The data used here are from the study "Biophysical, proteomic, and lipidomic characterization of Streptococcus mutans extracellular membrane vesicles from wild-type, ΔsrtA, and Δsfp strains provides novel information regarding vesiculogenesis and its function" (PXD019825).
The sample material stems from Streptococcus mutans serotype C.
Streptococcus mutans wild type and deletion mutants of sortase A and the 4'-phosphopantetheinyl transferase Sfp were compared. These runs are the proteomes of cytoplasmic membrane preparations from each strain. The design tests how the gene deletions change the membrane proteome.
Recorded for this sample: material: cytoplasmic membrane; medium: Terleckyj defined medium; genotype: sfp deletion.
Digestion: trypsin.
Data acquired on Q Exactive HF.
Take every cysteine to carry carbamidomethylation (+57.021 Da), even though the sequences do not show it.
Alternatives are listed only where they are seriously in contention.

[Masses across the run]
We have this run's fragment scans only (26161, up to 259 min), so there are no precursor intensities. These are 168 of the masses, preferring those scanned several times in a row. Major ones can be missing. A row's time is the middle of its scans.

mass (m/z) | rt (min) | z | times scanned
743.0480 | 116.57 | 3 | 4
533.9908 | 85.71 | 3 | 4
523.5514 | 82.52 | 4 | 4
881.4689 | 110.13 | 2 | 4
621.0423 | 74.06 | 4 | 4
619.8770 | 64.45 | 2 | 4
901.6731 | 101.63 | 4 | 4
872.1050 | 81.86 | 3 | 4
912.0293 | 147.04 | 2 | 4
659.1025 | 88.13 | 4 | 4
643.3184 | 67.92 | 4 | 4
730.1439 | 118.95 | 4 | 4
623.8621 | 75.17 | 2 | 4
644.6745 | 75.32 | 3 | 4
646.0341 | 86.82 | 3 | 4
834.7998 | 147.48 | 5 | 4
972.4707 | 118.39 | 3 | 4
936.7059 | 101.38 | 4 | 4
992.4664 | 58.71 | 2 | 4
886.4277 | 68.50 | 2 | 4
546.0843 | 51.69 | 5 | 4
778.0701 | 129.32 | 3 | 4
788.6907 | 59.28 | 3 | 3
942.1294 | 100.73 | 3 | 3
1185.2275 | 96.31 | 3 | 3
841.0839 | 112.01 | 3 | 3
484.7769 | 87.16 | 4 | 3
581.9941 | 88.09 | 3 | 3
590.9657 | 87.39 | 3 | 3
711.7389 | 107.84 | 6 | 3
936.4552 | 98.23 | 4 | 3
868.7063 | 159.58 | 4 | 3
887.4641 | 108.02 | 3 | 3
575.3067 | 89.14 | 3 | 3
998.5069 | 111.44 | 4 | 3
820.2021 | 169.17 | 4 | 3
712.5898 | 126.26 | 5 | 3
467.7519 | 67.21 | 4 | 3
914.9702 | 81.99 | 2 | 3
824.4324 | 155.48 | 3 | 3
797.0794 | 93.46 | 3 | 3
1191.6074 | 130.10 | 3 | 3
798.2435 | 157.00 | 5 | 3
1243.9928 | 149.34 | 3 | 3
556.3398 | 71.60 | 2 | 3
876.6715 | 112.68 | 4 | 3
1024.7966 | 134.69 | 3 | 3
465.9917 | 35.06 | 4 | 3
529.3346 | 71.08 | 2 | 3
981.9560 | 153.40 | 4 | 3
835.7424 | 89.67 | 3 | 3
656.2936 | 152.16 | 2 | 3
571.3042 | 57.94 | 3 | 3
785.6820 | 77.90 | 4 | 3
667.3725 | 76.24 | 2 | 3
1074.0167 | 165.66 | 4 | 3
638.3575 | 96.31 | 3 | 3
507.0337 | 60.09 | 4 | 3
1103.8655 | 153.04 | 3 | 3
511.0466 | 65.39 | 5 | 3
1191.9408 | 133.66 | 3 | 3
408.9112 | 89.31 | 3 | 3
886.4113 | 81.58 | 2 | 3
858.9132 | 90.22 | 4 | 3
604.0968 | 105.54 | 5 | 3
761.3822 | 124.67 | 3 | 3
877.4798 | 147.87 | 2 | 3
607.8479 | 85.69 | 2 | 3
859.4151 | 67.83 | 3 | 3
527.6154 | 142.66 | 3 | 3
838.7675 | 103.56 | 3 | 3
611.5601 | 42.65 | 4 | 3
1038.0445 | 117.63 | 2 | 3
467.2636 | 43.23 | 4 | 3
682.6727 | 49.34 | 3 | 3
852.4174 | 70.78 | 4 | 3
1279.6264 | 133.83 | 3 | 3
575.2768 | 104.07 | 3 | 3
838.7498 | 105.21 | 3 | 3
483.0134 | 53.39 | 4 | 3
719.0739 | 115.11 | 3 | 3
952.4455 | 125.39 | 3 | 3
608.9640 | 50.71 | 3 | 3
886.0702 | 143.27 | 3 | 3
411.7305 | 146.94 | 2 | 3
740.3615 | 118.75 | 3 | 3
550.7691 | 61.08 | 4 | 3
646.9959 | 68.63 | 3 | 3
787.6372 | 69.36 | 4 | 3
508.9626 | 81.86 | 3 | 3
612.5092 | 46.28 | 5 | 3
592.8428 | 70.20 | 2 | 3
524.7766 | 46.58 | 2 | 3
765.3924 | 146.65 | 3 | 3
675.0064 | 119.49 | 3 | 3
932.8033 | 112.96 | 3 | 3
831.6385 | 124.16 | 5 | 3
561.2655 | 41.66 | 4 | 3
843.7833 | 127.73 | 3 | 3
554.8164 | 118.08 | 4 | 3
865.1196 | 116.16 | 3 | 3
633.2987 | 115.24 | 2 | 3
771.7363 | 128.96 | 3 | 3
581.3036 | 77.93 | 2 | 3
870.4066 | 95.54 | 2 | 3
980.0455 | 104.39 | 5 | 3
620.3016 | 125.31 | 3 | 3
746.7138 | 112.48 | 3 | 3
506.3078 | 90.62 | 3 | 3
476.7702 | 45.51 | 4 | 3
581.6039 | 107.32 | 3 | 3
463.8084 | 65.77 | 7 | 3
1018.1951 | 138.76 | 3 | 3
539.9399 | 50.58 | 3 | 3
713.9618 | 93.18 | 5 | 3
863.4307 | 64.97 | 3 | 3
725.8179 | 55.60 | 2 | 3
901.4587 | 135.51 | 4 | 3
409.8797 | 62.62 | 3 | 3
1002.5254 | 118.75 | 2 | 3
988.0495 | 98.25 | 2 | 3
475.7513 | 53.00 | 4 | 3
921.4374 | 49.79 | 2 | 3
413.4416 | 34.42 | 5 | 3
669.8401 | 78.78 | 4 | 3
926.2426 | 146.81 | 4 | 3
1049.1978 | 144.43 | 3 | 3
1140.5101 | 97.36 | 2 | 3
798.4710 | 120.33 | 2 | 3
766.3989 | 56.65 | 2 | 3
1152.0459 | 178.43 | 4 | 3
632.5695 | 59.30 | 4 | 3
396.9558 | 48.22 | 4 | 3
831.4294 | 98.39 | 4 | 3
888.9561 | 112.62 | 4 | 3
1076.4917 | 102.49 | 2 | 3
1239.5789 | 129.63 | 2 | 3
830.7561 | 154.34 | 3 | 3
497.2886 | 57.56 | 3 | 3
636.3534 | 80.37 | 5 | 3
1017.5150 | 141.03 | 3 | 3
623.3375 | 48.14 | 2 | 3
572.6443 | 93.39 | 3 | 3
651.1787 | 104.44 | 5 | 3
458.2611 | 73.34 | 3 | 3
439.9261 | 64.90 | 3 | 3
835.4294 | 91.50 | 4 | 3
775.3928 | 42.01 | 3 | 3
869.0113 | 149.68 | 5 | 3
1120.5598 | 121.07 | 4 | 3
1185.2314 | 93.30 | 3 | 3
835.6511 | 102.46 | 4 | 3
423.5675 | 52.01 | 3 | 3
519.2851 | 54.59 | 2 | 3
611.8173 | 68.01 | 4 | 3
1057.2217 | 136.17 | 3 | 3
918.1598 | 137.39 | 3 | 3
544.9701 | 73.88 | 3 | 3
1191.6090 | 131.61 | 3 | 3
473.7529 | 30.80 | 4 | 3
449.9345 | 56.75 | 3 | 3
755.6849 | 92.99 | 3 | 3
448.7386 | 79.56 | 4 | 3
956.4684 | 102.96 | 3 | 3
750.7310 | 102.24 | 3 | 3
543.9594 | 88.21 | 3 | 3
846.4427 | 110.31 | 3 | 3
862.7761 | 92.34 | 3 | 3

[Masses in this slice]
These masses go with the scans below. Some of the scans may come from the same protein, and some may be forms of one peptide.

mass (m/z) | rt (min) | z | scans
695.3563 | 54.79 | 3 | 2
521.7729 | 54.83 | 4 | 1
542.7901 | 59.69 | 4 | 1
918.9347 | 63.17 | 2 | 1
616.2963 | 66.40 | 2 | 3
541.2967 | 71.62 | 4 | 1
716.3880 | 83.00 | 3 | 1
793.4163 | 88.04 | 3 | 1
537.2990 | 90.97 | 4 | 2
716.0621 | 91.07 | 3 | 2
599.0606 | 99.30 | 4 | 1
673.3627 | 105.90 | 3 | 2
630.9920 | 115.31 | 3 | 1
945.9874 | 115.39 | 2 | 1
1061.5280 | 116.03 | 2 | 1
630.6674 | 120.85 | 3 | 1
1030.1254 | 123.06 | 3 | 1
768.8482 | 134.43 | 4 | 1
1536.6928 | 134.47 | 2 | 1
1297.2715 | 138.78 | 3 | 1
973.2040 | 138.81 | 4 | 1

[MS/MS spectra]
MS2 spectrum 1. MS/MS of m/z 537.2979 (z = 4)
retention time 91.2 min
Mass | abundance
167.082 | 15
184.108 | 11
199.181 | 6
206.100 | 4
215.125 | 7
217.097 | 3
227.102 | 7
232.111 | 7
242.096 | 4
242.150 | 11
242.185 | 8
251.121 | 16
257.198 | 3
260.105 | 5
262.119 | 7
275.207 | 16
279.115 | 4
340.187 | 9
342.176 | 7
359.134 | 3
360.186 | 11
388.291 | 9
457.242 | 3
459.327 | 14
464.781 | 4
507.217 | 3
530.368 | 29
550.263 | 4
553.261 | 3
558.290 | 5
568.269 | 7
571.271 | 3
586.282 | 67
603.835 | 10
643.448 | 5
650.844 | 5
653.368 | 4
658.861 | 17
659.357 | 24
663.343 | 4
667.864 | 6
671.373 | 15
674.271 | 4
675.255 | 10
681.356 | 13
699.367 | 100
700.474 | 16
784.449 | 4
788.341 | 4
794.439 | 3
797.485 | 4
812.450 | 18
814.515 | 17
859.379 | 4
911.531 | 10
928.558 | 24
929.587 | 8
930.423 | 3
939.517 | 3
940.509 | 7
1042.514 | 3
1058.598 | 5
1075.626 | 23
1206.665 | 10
Fragment annotation:
227.10,internal PE
232.11,internal QM-28
242.15,internal IQ
242.19,internal LK
251.12,internal MF-28
257.20,y2-18
260.11,internal QM
262.12,internal FN
275.21,y2
279.12,internal MF
340.19,internal PEL
342.18,b4-18
360.19,b4
388.29,y3
457.24,b5
459.33,y4
464.78,y9^2
530.37,y5
558.29,a6
568.27,b6-18
586.28,b6
603.84,y11^2
643.45,y6
659.36,y12-17^2
667.86,y12^2
671.37,a7
681.36,b7-18
699.37,b7
700.47,y7
794.44,b8-18
797.49,y8-17
812.45,b8
814.52,y8
911.53,y9-17
928.56,y9
940.51,b9
1058.60,y10-17
1075.63,y10
1206.67,y11
Top candidate: KGSSPELIQMFNNGLAALKK
P(correct): 99%
From: ABC transporter substrate-binding protein/permease (IGS65_004085, A0AAX1K5A2)

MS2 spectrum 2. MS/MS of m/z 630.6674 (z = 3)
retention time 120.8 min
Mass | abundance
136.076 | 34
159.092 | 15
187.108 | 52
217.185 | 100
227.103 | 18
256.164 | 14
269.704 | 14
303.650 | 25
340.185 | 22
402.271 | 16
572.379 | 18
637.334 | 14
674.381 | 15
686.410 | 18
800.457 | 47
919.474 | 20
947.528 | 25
Fragment annotation:
256.16,internal LAA
340.19,internal PEL
402.27,y4
572.38,y6
686.41,y7
800.46,y8
947.53,y9
Top candidate: GSSPELIQMFNNGLAALK
P(correct): 90%
From: ABC transporter substrate-binding protein/permease (IGS65_004085, A0AAX1K5A2)

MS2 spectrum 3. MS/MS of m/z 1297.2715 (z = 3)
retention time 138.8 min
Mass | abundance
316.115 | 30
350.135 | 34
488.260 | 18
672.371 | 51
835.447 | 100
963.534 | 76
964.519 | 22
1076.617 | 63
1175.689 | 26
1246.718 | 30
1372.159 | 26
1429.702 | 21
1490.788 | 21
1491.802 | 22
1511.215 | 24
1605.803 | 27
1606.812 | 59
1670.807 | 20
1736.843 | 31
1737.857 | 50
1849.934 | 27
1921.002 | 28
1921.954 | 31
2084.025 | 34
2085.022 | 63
Fragment annotation:
316.12,internal DEA
350.14,b3
488.26,y4
672.37,y6
835.45,y7
963.53,y8
1076.62,y9
1175.69,y10
1246.72,y11
1372.16,y25^2
1429.70,y26^2
1490.79,y13
1491.80,y13 M+1
1511.22,y27^2
1605.80,y14
1670.81,y30^2
1736.84,y15
1737.86,y15 M+1
1849.93,y16
1921.00,y17
2084.03,y18
2085.02,y18 M+1
Top candidate: SFDEASTMYDSLN[+0.9840]SGSIYALMDDEAVLKYAIQQGR
P(correct): 60%
Could also be: SFDEASTMYDSLNSGSIYALMDDEAVLKYAIQQGR with an M+1 precursor - 5%
From: ABC transporter substrate-binding protein/permease (IGS65_004085, A0AAX1K5A2), if the peptide is right

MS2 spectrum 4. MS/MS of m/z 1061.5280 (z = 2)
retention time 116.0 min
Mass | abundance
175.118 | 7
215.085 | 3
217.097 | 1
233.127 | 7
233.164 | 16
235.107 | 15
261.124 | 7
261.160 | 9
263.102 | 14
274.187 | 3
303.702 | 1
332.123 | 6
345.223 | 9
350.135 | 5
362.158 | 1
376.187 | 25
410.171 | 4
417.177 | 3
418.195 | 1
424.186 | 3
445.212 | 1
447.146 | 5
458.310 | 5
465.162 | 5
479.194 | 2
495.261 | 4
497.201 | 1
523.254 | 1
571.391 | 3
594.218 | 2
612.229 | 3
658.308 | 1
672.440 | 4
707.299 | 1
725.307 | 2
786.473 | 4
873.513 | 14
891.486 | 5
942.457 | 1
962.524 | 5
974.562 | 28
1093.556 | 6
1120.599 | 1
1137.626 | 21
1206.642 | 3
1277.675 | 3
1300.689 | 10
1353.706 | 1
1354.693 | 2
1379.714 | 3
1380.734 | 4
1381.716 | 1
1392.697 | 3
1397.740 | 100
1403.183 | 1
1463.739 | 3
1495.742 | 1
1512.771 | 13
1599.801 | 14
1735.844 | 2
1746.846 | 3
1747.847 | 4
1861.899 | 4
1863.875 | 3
Fragment annotation:
175.12,y1
217.10,internal FS-18
233.13,internal PY-28
233.16,a2
235.11,internal FS
261.12,internal PY
261.16,b2
263.10,internal FD
274.19,y2
332.12,internal DFS-18
345.22,y3
350.14,internal DFS
376.19,b3
410.17,internal FDF
424.19,internal PYY
458.31,y4
465.16,internal DFSD
495.26,a4
497.20,internal FDFS
523.25,b4
571.39,y5
672.44,y6
707.30,b6-18
725.31,b6
873.51,y8
974.56,y9
1120.60,y10-17
1137.63,y10
1300.69,y11
1397.74,y12
1495.74,y13-17
1512.77,y13
1599.80,y14
1861.90,y16
Top candidate: IFDFSDPYYTSNTLLAVR
P(correct): 99%
From: ABC transporter substrate-binding protein/permease (IGS65_004085, A0AAX1K5A2)

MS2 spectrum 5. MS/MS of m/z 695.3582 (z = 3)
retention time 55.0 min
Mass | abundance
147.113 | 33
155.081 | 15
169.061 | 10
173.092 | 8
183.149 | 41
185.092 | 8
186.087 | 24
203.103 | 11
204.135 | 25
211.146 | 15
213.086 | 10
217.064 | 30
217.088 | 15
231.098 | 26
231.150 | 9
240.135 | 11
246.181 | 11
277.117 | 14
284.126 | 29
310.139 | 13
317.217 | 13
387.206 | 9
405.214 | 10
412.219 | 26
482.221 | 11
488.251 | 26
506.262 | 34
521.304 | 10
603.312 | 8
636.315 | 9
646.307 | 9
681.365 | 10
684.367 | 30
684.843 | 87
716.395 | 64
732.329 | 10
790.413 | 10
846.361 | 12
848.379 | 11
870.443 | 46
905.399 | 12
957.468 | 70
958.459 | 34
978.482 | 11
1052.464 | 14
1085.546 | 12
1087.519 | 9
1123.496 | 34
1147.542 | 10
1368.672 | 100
Fragment annotation:
147.11,y1
155.08,internal PG
183.15,internal PI-28
203.10,internal ET-28
211.15,internal PI
213.09,internal ET-18
231.10,internal ET
246.18,y2
277.12,internal FE
284.13,internal PGE
317.22,y3
387.21,b3-18
405.21,b3
412.22,internal PGEK
488.25,b4-18
506.26,b4
521.30,y5
603.31,b5
636.32,y12^2
684.37,y6
684.84,y13^2
716.40,b6
870.44,y8
957.47,y9
978.48,y18^2
1085.55,y10
1368.67,y13
Top candidate: KFETPIPGEKSGEYGFAVK
P(correct): 99%
From: ABC transporter substrate-binding protein/permease (IGS65_004085, A0AAX1K5A2)

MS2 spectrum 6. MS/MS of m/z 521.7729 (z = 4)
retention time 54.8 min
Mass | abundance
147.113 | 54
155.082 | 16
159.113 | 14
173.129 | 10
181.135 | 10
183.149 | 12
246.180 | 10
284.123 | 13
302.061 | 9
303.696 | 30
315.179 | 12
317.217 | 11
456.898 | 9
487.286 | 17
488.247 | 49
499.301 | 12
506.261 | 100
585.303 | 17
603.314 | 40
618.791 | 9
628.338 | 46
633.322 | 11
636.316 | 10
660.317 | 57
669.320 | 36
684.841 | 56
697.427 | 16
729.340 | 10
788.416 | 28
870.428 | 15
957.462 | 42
The same neutral mass as scan 5, in a different charge state and at about the same time. Recurring here: scan 5's b5, y1, y2, y3, y8, y9, y12^2 and y13^2.
Fragment annotation:
147.11,y1
155.08,internal PG
159.11,y3^2
246.18,y2
284.12,internal PGE
317.22,y3
456.90,y13^3
488.25,b4-18
506.26,b4
585.30,b5-18
603.31,b5
636.32,y12^2
684.84,y13^2
870.43,y8
957.46,y9
Top candidate: KFETPIPGEKSGEYGFAVK
P(correct): 99%
From: ABC transporter substrate-binding protein/permease (IGS65_004085, A0AAX1K5A2)

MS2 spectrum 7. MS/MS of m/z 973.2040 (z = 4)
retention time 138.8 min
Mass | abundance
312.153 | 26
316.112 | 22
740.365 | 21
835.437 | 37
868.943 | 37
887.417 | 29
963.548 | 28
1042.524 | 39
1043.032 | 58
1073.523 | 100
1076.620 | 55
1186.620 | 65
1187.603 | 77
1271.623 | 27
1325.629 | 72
Fragment annotation:
316.11,internal DEA
835.44,y7
868.94,y15^2
963.55,y8
1042.52,y18^2
1043.03,y18^2 M+1
1076.62,y9
1271.62,y23^2
Top candidate: SFDEASTMYDSLNSGSIYALMDDEAVLKYAIQQGR with an M+1 precursor
P(correct): 60%
From: ABC transporter substrate-binding protein/permease (IGS65_004085, A0AAX1K5A2), if the peptide is right

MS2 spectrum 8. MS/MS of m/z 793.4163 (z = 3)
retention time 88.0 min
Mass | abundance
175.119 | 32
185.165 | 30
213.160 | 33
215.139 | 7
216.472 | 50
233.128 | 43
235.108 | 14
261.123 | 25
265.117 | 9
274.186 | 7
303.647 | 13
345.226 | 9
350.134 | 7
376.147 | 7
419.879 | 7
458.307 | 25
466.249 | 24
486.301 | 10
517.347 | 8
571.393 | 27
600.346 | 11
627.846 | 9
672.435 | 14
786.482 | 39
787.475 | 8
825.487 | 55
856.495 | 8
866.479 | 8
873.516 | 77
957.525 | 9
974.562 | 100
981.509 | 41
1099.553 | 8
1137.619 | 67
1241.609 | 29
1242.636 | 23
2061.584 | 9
Relative to scan 4, the neutral mass is about 256.19 Da heavier. Shared peaks include scan 4's y2, y3, y4, y5, y6, y8, y9 and y10. Shifted by that mass: scan 4's b2 to 517.35 (b4 here), b6 to 981.51 (b8 here).
Fragment annotation:
175.12,y1
215.14,internal TL
233.13,internal PY-28
235.11,internal FS
261.12,internal PY
265.12,internal YT
274.19,y2
345.23,y3
350.13,internal DFS
376.15,internal DPY
458.31,y4
517.35,b4
571.39,y5
672.44,y6
786.48,y7
856.50,y8-17
866.48,b7
873.52,y8
957.53,y9-17
974.56,y9
981.51,b8
1137.62,y10
1241.61,b10
Top candidate: KKIFDFSDPYYTSNTLLAVR
P(correct): 99%
From: ABC transporter substrate-binding protein/permease (IGS65_004085, A0AAX1K5A2)

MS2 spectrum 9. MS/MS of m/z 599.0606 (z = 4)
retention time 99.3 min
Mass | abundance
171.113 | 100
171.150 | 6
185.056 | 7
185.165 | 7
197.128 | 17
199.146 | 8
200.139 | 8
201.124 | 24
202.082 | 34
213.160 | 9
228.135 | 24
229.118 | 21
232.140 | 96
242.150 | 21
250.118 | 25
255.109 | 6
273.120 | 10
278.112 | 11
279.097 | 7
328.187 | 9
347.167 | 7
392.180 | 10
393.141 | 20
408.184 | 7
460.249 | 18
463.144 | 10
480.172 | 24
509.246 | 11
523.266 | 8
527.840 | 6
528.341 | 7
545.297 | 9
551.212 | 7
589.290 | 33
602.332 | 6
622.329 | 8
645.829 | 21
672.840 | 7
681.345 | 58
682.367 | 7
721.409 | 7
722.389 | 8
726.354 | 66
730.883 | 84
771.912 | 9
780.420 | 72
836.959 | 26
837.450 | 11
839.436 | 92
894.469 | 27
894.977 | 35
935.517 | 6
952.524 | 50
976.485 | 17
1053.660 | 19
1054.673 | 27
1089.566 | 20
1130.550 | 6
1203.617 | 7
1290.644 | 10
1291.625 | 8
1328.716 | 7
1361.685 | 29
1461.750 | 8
Fragment annotation:
171.11,b2
185.17,internal IV-28
201.12,internal DI-28
202.08,internal SN
213.16,internal IV
229.12,internal DI
232.14,y2
242.15,b3
250.12,internal NY-28
255.11,internal ASN-18
273.12,internal ASN
278.11,internal NY
279.10,internal YD
328.19,internal DIV
347.17,y3
392.18,internal YDI
393.14,internal NYD
460.25,y4
480.17,internal SNYD
545.30,y9^2
589.29,y5
645.83,y11^2
672.84,y12-17^2
681.35,y12^2
726.35,y6
730.88,y13^2
771.91,y14-17^2
780.42,y14^2
836.96,y15^2
839.44,y7
894.47,y16^2
894.98,y16^2 M+1
952.52,y8
1089.57,y9
1203.62,y10
1290.64,y11
1361.69,y12
Top candidate: GLASNYDIVVASNHLIHELDGR
P(correct): 99%
From: PTS sugar transporter subunit IIB (rmpB, Q93DB0)

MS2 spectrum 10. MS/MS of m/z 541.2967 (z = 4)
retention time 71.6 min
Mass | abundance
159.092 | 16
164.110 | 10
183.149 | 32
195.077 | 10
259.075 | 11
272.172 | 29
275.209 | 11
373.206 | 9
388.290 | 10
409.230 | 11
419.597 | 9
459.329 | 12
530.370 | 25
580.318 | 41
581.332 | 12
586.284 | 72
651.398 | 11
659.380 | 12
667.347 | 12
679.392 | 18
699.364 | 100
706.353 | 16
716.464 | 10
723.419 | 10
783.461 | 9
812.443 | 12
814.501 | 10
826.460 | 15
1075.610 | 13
Compared with scan 1, the neutral mass is about 16.00 Da heavier. Shared peaks include that scan's b7, b8, y2, y3, y4, y5, y8 and y10.
Fragment annotation:
272.17,y8^3
275.21,y2
388.29,y3
459.33,y4
530.37,y5
586.28,b6
667.35,y12-17^2
699.36,b7
812.44,b8
814.50,y8
1075.61,y10
Top candidate: KGSSPELIQM[+15.9949]FNNGLAALKK
P(correct): 90%
From: ABC transporter substrate-binding protein/permease (IGS65_004085, A0AAX1K5A2)

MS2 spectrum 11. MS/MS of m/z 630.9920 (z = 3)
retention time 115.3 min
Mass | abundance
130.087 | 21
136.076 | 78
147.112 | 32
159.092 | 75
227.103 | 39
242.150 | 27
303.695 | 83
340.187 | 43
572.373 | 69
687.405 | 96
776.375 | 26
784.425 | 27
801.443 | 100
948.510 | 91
Relative to scan 2, this peptide measures about 0.97 Da heavier. The peaks in common include scan 2's y6. Shifted by that mass: scan 2's y8 to 801.44, y9 to 948.51.
Fragment annotation:
130.09,y1-17
147.11,y1
227.10,internal PE
242.15,internal IQ
340.19,internal PEL
572.37,y6
687.41,y7
801.44,y8
948.51,y9
Top candidate: GSSPELIQMFNN[+0.9840]GLAALK
P(correct): 90%
From: ABC transporter substrate-binding protein/permease (IGS65_004085, A0AAX1K5A2)

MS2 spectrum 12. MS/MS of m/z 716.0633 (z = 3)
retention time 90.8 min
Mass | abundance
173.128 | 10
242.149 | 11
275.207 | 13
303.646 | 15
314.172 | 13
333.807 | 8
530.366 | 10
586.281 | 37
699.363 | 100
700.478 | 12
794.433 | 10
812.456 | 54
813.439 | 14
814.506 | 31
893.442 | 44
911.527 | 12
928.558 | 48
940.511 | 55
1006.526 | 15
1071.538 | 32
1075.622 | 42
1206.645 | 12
The same neutral mass as scan 1, in a different charge state and at about the same time. The peaks in common include that scan's b9, y2, y5, y7, y8, y9, y10 and y11.
Fragment annotation:
242.15,internal IQ
275.21,y2
530.37,y5
586.28,b6
699.36,b7
700.48,y7
794.43,b8-18
812.46,b8
814.51,y8
911.53,y9-17
928.56,y9
940.51,b9
1071.54,b10
1075.62,y10
1206.65,y11
Top candidate: KGSSPELIQMFNNGLAALKK
P(correct): 99%
From: ABC transporter substrate-binding protein/permease (IGS65_004085, A0AAX1K5A2)

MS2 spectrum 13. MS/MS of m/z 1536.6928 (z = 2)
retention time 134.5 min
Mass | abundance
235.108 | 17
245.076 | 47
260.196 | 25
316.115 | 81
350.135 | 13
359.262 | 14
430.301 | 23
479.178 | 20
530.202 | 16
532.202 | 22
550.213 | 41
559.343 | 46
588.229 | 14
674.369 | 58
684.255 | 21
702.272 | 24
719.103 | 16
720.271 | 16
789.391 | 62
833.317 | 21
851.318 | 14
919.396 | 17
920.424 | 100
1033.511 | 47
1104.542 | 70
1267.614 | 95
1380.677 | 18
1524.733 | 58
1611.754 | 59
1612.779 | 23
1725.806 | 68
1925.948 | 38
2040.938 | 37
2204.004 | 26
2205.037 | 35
Fragment annotation:
235.11,b2
245.08,internal DE
260.20,y2
316.12,internal DEA
350.14,b3
359.26,y3
430.30,y4
479.18,b4
532.20,b5-18
550.21,b5
559.34,y5
674.37,y6
720.27,b7-18
789.39,y7
851.32,b8-18
920.42,y8
1033.51,y9
1104.54,y10
1267.61,y11
1380.68,y12
1524.73,y14
1611.75,y15
1725.81,y16
1925.95,y18
2040.94,y19
2204.00,y20
Top candidate: SFDEASTMYDSLNSGSIYALMDDEAVLK
P(correct): 99%
From: ABC transporter substrate-binding protein/permease (IGS65_004085, A0AAX1K5A2)

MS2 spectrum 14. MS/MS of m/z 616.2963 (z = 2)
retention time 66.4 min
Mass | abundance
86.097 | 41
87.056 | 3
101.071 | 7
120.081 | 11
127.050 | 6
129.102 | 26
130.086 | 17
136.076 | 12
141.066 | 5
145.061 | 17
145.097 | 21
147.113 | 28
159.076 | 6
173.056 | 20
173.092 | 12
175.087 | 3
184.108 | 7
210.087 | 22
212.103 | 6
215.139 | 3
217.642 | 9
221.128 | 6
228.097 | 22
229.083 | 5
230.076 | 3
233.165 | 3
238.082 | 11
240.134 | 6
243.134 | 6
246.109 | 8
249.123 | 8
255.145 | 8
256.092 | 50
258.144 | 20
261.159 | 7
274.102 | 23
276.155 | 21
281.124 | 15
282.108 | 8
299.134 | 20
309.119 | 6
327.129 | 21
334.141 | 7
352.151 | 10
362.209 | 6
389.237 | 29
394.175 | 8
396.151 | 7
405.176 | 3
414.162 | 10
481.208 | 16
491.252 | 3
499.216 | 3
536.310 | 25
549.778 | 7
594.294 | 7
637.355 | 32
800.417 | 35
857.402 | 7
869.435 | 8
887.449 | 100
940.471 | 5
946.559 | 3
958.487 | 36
Fragment annotation:
86.10,immonium L/I
120.08,immonium F
129.10,y1-18
130.09,y1-17
136.08,immonium Y
141.07,internal GT-18
145.06,a2
145.10,internal TA-28
147.11,y1
159.08,internal GT
173.06,b2
173.09,internal TA
215.14,internal LE-28
221.13,internal TF-28
233.17,internal FL-28
243.13,internal LE
246.11,a3
249.12,internal TF
256.09,b3-18
258.14,y2-18
261.16,internal FL
274.10,b3
276.16,y2
327.13,b4-18
334.14,internal SYT-18
352.15,internal SYT
362.21,internal TFL
389.24,y3
414.16,b5-18
491.25,internal TFLE
499.22,internal SYTF
536.31,y4
549.78,y10-18^2
637.36,y5
800.42,y6
869.44,y7-18
887.45,y7
940.47,y8-18
958.49,y8
Top candidate: N[+0.9840]GTASYTFLEK
P(correct): 99%
From: ABC transporter substrate-binding protein/permease (IGS65_004085, A0AAX1K5A2)

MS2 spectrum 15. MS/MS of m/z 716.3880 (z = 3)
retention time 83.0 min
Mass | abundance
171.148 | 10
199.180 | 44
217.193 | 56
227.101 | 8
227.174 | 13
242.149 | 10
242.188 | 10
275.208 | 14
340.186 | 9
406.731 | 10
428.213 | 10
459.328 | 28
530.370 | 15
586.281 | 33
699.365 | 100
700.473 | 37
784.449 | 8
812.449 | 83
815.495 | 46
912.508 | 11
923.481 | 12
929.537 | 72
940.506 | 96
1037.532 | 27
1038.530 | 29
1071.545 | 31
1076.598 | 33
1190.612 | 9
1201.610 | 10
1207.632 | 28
Relative to scan 12, this peptide measures about 0.97 Da heavier. Recurring here: scan 12's b6, b7, b8, b9, b10, y2, y5 and y7. Moved by the same mass: scan 12's y8 to 815.50, y9 to 929.54, y10 to 1076.60, y11 to 1207.63.
Fragment annotation:
199.18,internal LI-28
227.10,internal PE
227.17,internal LI
242.15,internal IQ
242.19,internal LK
275.21,y2
340.19,internal PEL
406.73,b8^2
459.33,y4
530.37,y5
586.28,b6
699.37,b7
700.47,y7
784.45,a8
812.45,b8
815.50,y8
912.51,y9-17
923.48,b9-17
929.54,y9
940.51,b9
1071.55,b10
1076.60,y10
1190.61,y11-17
1207.63,y11
Top candidate: KGSSPELIQMFNN[+0.9840]GLAALKK
P(correct): 98%
From: ABC transporter substrate-binding protein/permease (IGS65_004085, A0AAX1K5A2)

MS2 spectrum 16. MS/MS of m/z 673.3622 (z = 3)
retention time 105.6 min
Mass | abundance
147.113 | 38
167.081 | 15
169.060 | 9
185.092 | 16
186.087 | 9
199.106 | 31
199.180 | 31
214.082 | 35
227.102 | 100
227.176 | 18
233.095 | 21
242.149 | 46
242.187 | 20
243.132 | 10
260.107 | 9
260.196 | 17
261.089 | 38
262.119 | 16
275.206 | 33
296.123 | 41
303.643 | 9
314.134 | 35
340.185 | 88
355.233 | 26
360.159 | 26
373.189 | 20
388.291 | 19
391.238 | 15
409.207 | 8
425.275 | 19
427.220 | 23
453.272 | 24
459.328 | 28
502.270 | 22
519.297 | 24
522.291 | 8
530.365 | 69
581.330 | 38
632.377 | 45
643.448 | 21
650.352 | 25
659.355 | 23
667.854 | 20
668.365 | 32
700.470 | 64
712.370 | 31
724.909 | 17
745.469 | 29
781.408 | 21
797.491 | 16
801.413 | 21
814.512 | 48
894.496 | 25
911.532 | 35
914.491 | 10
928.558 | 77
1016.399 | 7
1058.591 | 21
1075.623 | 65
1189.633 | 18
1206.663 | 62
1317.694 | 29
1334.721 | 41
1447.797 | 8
Compared with scan 2, the neutral mass is about 128.08 Da heavier. Moved by the same mass: scan 2's y4 to 530.37 (y5 here), y6 to 700.47 (y7 here), y7 to 814.51 (y8 here), y8 to 928.56 (y9 here), y9 to 1075.62 (y10 here).
Fragment annotation:
147.11,y1
167.08,internal SP-18
185.09,internal SP
199.11,internal PE-28
199.18,internal LI-28
214.08,b3-18
227.10,internal PE
227.18,internal LI
242.15,internal IQ
242.19,internal LK
243.13,internal EL
260.11,internal QM
262.12,internal FN
275.21,y2
296.12,internal SPE-18
314.13,internal SPE
340.19,internal PEL
355.23,internal LIQ
373.19,internal IQM
388.29,y3
427.22,internal SPEL
453.27,internal PELI
459.33,y4
530.37,y5
581.33,internal PELIQ
643.45,y6
659.36,y12-17^2
700.47,y7
712.37,internal PELIQM
797.49,y8-17
814.51,y8
911.53,y9-17
928.56,y9
1058.59,y10-17
1075.62,y10
1189.63,y11-17
1206.66,y11
1317.69,y12-17
1334.72,y12
1447.80,y13
Top candidate: GSSPELIQMFNNGLAALKK
P(correct): 99%
From: ABC transporter substrate-binding protein/permease (IGS65_004085, A0AAX1K5A2)

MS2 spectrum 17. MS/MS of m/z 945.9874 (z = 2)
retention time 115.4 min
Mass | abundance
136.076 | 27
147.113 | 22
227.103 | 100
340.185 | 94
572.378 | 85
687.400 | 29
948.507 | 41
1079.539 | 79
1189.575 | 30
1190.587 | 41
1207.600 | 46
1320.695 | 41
Same neutral mass as scan 11, in a different charge state and at about the same time. The peaks in common include that scan's y1, y6, y7 and y9.
Fragment annotation:
147.11,y1
227.10,internal PE
340.19,internal PEL
572.38,y6
687.40,y7
948.51,y9
1079.54,y10
1190.59,y11-17
1207.60,y11
1320.70,y12
Top candidate: GSSPELIQMFNN[+0.9840]GLAALK
P(correct): 90%
From: ABC transporter substrate-binding protein/permease (IGS65_004085, A0AAX1K5A2)

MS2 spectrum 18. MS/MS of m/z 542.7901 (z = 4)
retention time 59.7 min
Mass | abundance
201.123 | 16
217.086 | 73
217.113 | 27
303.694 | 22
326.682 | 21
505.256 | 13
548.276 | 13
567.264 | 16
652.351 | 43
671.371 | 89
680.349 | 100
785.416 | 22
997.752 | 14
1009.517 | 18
Fragment annotation:
201.12,internal IS
505.26,b9^2
567.26,b5
652.35,a6
671.37,y6
680.35,b6
785.42,y7
1009.52,b9
Top candidate: HRDTGLISEVFKNPANLEK
P(correct): 90%
From: Amidophosphoribosyltransferase (purF, A0AAX1K2K2)

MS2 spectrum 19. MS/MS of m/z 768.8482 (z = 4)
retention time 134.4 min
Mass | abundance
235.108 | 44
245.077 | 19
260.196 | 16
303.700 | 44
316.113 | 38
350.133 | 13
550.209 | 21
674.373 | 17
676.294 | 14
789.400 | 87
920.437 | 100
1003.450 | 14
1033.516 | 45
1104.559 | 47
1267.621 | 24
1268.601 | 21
The same neutral mass as scan 13, at another charge and at about the same time. Shared peaks include scan 13's b5, y2, y6, y7, y8, y9, y10 and y11.
Fragment annotation:
235.11,b2
245.08,internal DE
260.20,y2
316.11,internal DEA
350.13,b3
550.21,b5
674.37,y6
789.40,y7
920.44,y8
1033.52,y9
1104.56,y10
1267.62,y11
Top candidate: SFDEASTMYDSLNSGSIYALMDDEAVLK
P(correct): 90%
From: ABC transporter substrate-binding protein/permease (IGS65_004085, A0AAX1K5A2)

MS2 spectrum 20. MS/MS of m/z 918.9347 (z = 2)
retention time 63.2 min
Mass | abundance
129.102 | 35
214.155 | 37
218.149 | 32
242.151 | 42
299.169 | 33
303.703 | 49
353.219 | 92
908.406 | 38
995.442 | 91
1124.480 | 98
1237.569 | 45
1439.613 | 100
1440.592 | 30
Fragment annotation:
129.10,y1-18
214.16,a2
218.15,y2
242.15,b2
299.17,b3
908.41,y9
995.44,y10
1124.48,y11
1237.57,y12
1439.61,y14
Top candidate: QLGVSDIESASCSVGEAK
P(correct): 90%
From: PTS sugar transporter subunit IIB (rmpB, Q93DB0)

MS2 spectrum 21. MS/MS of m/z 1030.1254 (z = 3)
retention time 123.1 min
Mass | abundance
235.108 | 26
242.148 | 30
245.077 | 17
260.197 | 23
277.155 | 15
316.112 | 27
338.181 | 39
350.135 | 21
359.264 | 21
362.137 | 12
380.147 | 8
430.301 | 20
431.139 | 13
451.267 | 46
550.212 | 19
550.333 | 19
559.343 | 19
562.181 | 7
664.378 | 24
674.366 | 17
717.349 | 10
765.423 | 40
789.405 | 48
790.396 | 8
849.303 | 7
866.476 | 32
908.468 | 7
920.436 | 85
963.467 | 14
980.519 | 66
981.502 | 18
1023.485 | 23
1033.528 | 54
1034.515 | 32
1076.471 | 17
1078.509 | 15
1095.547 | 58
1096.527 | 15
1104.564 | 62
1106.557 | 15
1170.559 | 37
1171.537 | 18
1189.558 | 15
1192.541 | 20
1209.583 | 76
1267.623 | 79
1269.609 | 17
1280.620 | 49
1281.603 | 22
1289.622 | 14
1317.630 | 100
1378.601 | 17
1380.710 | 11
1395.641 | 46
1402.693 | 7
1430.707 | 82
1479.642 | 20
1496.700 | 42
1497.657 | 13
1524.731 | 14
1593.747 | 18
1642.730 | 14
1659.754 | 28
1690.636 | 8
Compared with scan 13, the neutral mass is about 15.98 Da heavier. Shared peaks include scan 13's y4, y5, y6, y7, y8, y9, y10 and y11.
Fragment annotation:
235.11,b2
260.20,y2
316.11,internal DEA
350.14,b3
359.26,y3
430.30,y4
431.14,internal DDEA
550.21,b5
559.34,y5
674.37,y6
789.41,y7
920.44,y8
963.47,y18^2
1033.53,y9
1104.56,y10
1267.62,y11
1380.71,y12
1690.64,b16-18
Top candidate: SFDEASTM[+15.9949]YDSLNSGSIYALMDDEAVLK
P(correct): 99%
From: ABC transporter substrate-binding protein/permease (IGS65_004085, A0AAX1K5A2)
Likely also present: LQMDLLGHDFFIYTDANDNTTNVLYR/3 at m/z 1030.49, with b2 242.15, y2 338.18, y3 451.27, y4 550.33, y5 664.38, y6 765.42, y7 866.48, b8 908.47, y8 980.52, b9 1023.49, y9 1095.55, b10 1170.56, y10 1209.58, y11 1280.62, b11 1317.63, y12 1395.64, b12 1430.71, y13 1496.70, y14 1659.75

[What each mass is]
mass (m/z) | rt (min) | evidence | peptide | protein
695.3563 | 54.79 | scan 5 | KFETPIPGEKSGEYGFAVK | ABC transporter substrate-binding protein/permease (A0AAX1K5A2)
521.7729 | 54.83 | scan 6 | KFETPIPGEKSGEYGFAVK | ABC transporter substrate-binding protein/permease (A0AAX1K5A2)
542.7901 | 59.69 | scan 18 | HRDTGLISEVFKNPANLEK | purF
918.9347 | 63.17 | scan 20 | QLGVSDIESASCSVGEAK | rmpB
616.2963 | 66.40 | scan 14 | N[+0.9840]GTASYTFLEK | ABC transporter substrate-binding protein/permease (A0AAX1K5A2)
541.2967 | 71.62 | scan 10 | KGSSPELIQM[+15.9949]FNNGLAALKK | ABC transporter substrate-binding protein/permease (A0AAX1K5A2)
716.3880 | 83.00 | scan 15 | KGSSPELIQMFNN[+0.9840]GLAALKK | ABC transporter substrate-binding protein/permease (A0AAX1K5A2)
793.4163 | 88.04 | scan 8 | KKIFDFSDPYYTSNTLLAVR | ABC transporter substrate-binding protein/permease (A0AAX1K5A2)
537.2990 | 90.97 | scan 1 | KGSSPELIQMFNNGLAALKK | ABC transporter substrate-binding protein/permease (A0AAX1K5A2)
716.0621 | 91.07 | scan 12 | KGSSPELIQMFNNGLAALKK | ABC transporter substrate-binding protein/permease (A0AAX1K5A2)
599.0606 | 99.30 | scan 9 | GLASNYDIVVASNHLIHELDGR | rmpB
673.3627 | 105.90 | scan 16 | GSSPELIQMFNNGLAALKK | ABC transporter substrate-binding protein/permease (A0AAX1K5A2)
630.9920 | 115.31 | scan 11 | GSSPELIQMFNN[+0.9840]GLAALK | ABC transporter substrate-binding protein/permease (A0AAX1K5A2)
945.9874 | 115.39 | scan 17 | GSSPELIQMFNN[+0.9840]GLAALK | ABC transporter substrate-binding protein/permease (A0AAX1K5A2)
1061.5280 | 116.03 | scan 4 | IFDFSDPYYTSNTLLAVR | ABC transporter substrate-binding protein/permease (A0AAX1K5A2)
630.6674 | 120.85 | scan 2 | GSSPELIQMFNNGLAALK | ABC transporter substrate-binding protein/permease (A0AAX1K5A2)
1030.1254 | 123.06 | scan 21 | SFDEASTM[+15.9949]YDSLNSGSIYALMDDEAVLK | ABC transporter substrate-binding protein/permease (A0AAX1K5A2)
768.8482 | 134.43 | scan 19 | SFDEASTMYDSLNSGSIYALMDDEAVLK | ABC transporter substrate-binding protein/permease (A0AAX1K5A2)
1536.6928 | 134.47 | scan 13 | SFDEASTMYDSLNSGSIYALMDDEAVLK | ABC transporter substrate-binding protein/permease (A0AAX1K5A2)
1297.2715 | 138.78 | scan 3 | SFDEASTMYDSLN[+0.9840]SGSIYALMDDEAVLKYAIQQGR (uncertain) | ABC transporter substrate-binding protein/permease (A0AAX1K5A2), if the peptide is right
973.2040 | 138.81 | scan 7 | SFDEASTMYDSLNSGSIYALMDDEAVLKYAIQQGR with an M+1 precursor (uncertain) | ABC transporter substrate-binding protein/permease (A0AAX1K5A2), if the peptide is right

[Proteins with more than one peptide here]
- Scans 1, 2, 4, 5, 6, 8, 10, 11, 12, 13, 14, 15, 16, 17, 19 and 21: 8 peptides of ABC transporter substrate-binding protein/permease (IGS65_004085, A0AAX1K5A2). These scans cover residues 347-366, 386-396, 407-434 and 442-480 of its 728 residues. Scans 3 and 7 may belong here too.
- Scans 9 and 20: 2 peptides of PTS sugar transporter subunit IIB (rmpB, Q93DB0). These scans cover residues 28-67 of its 93 residues.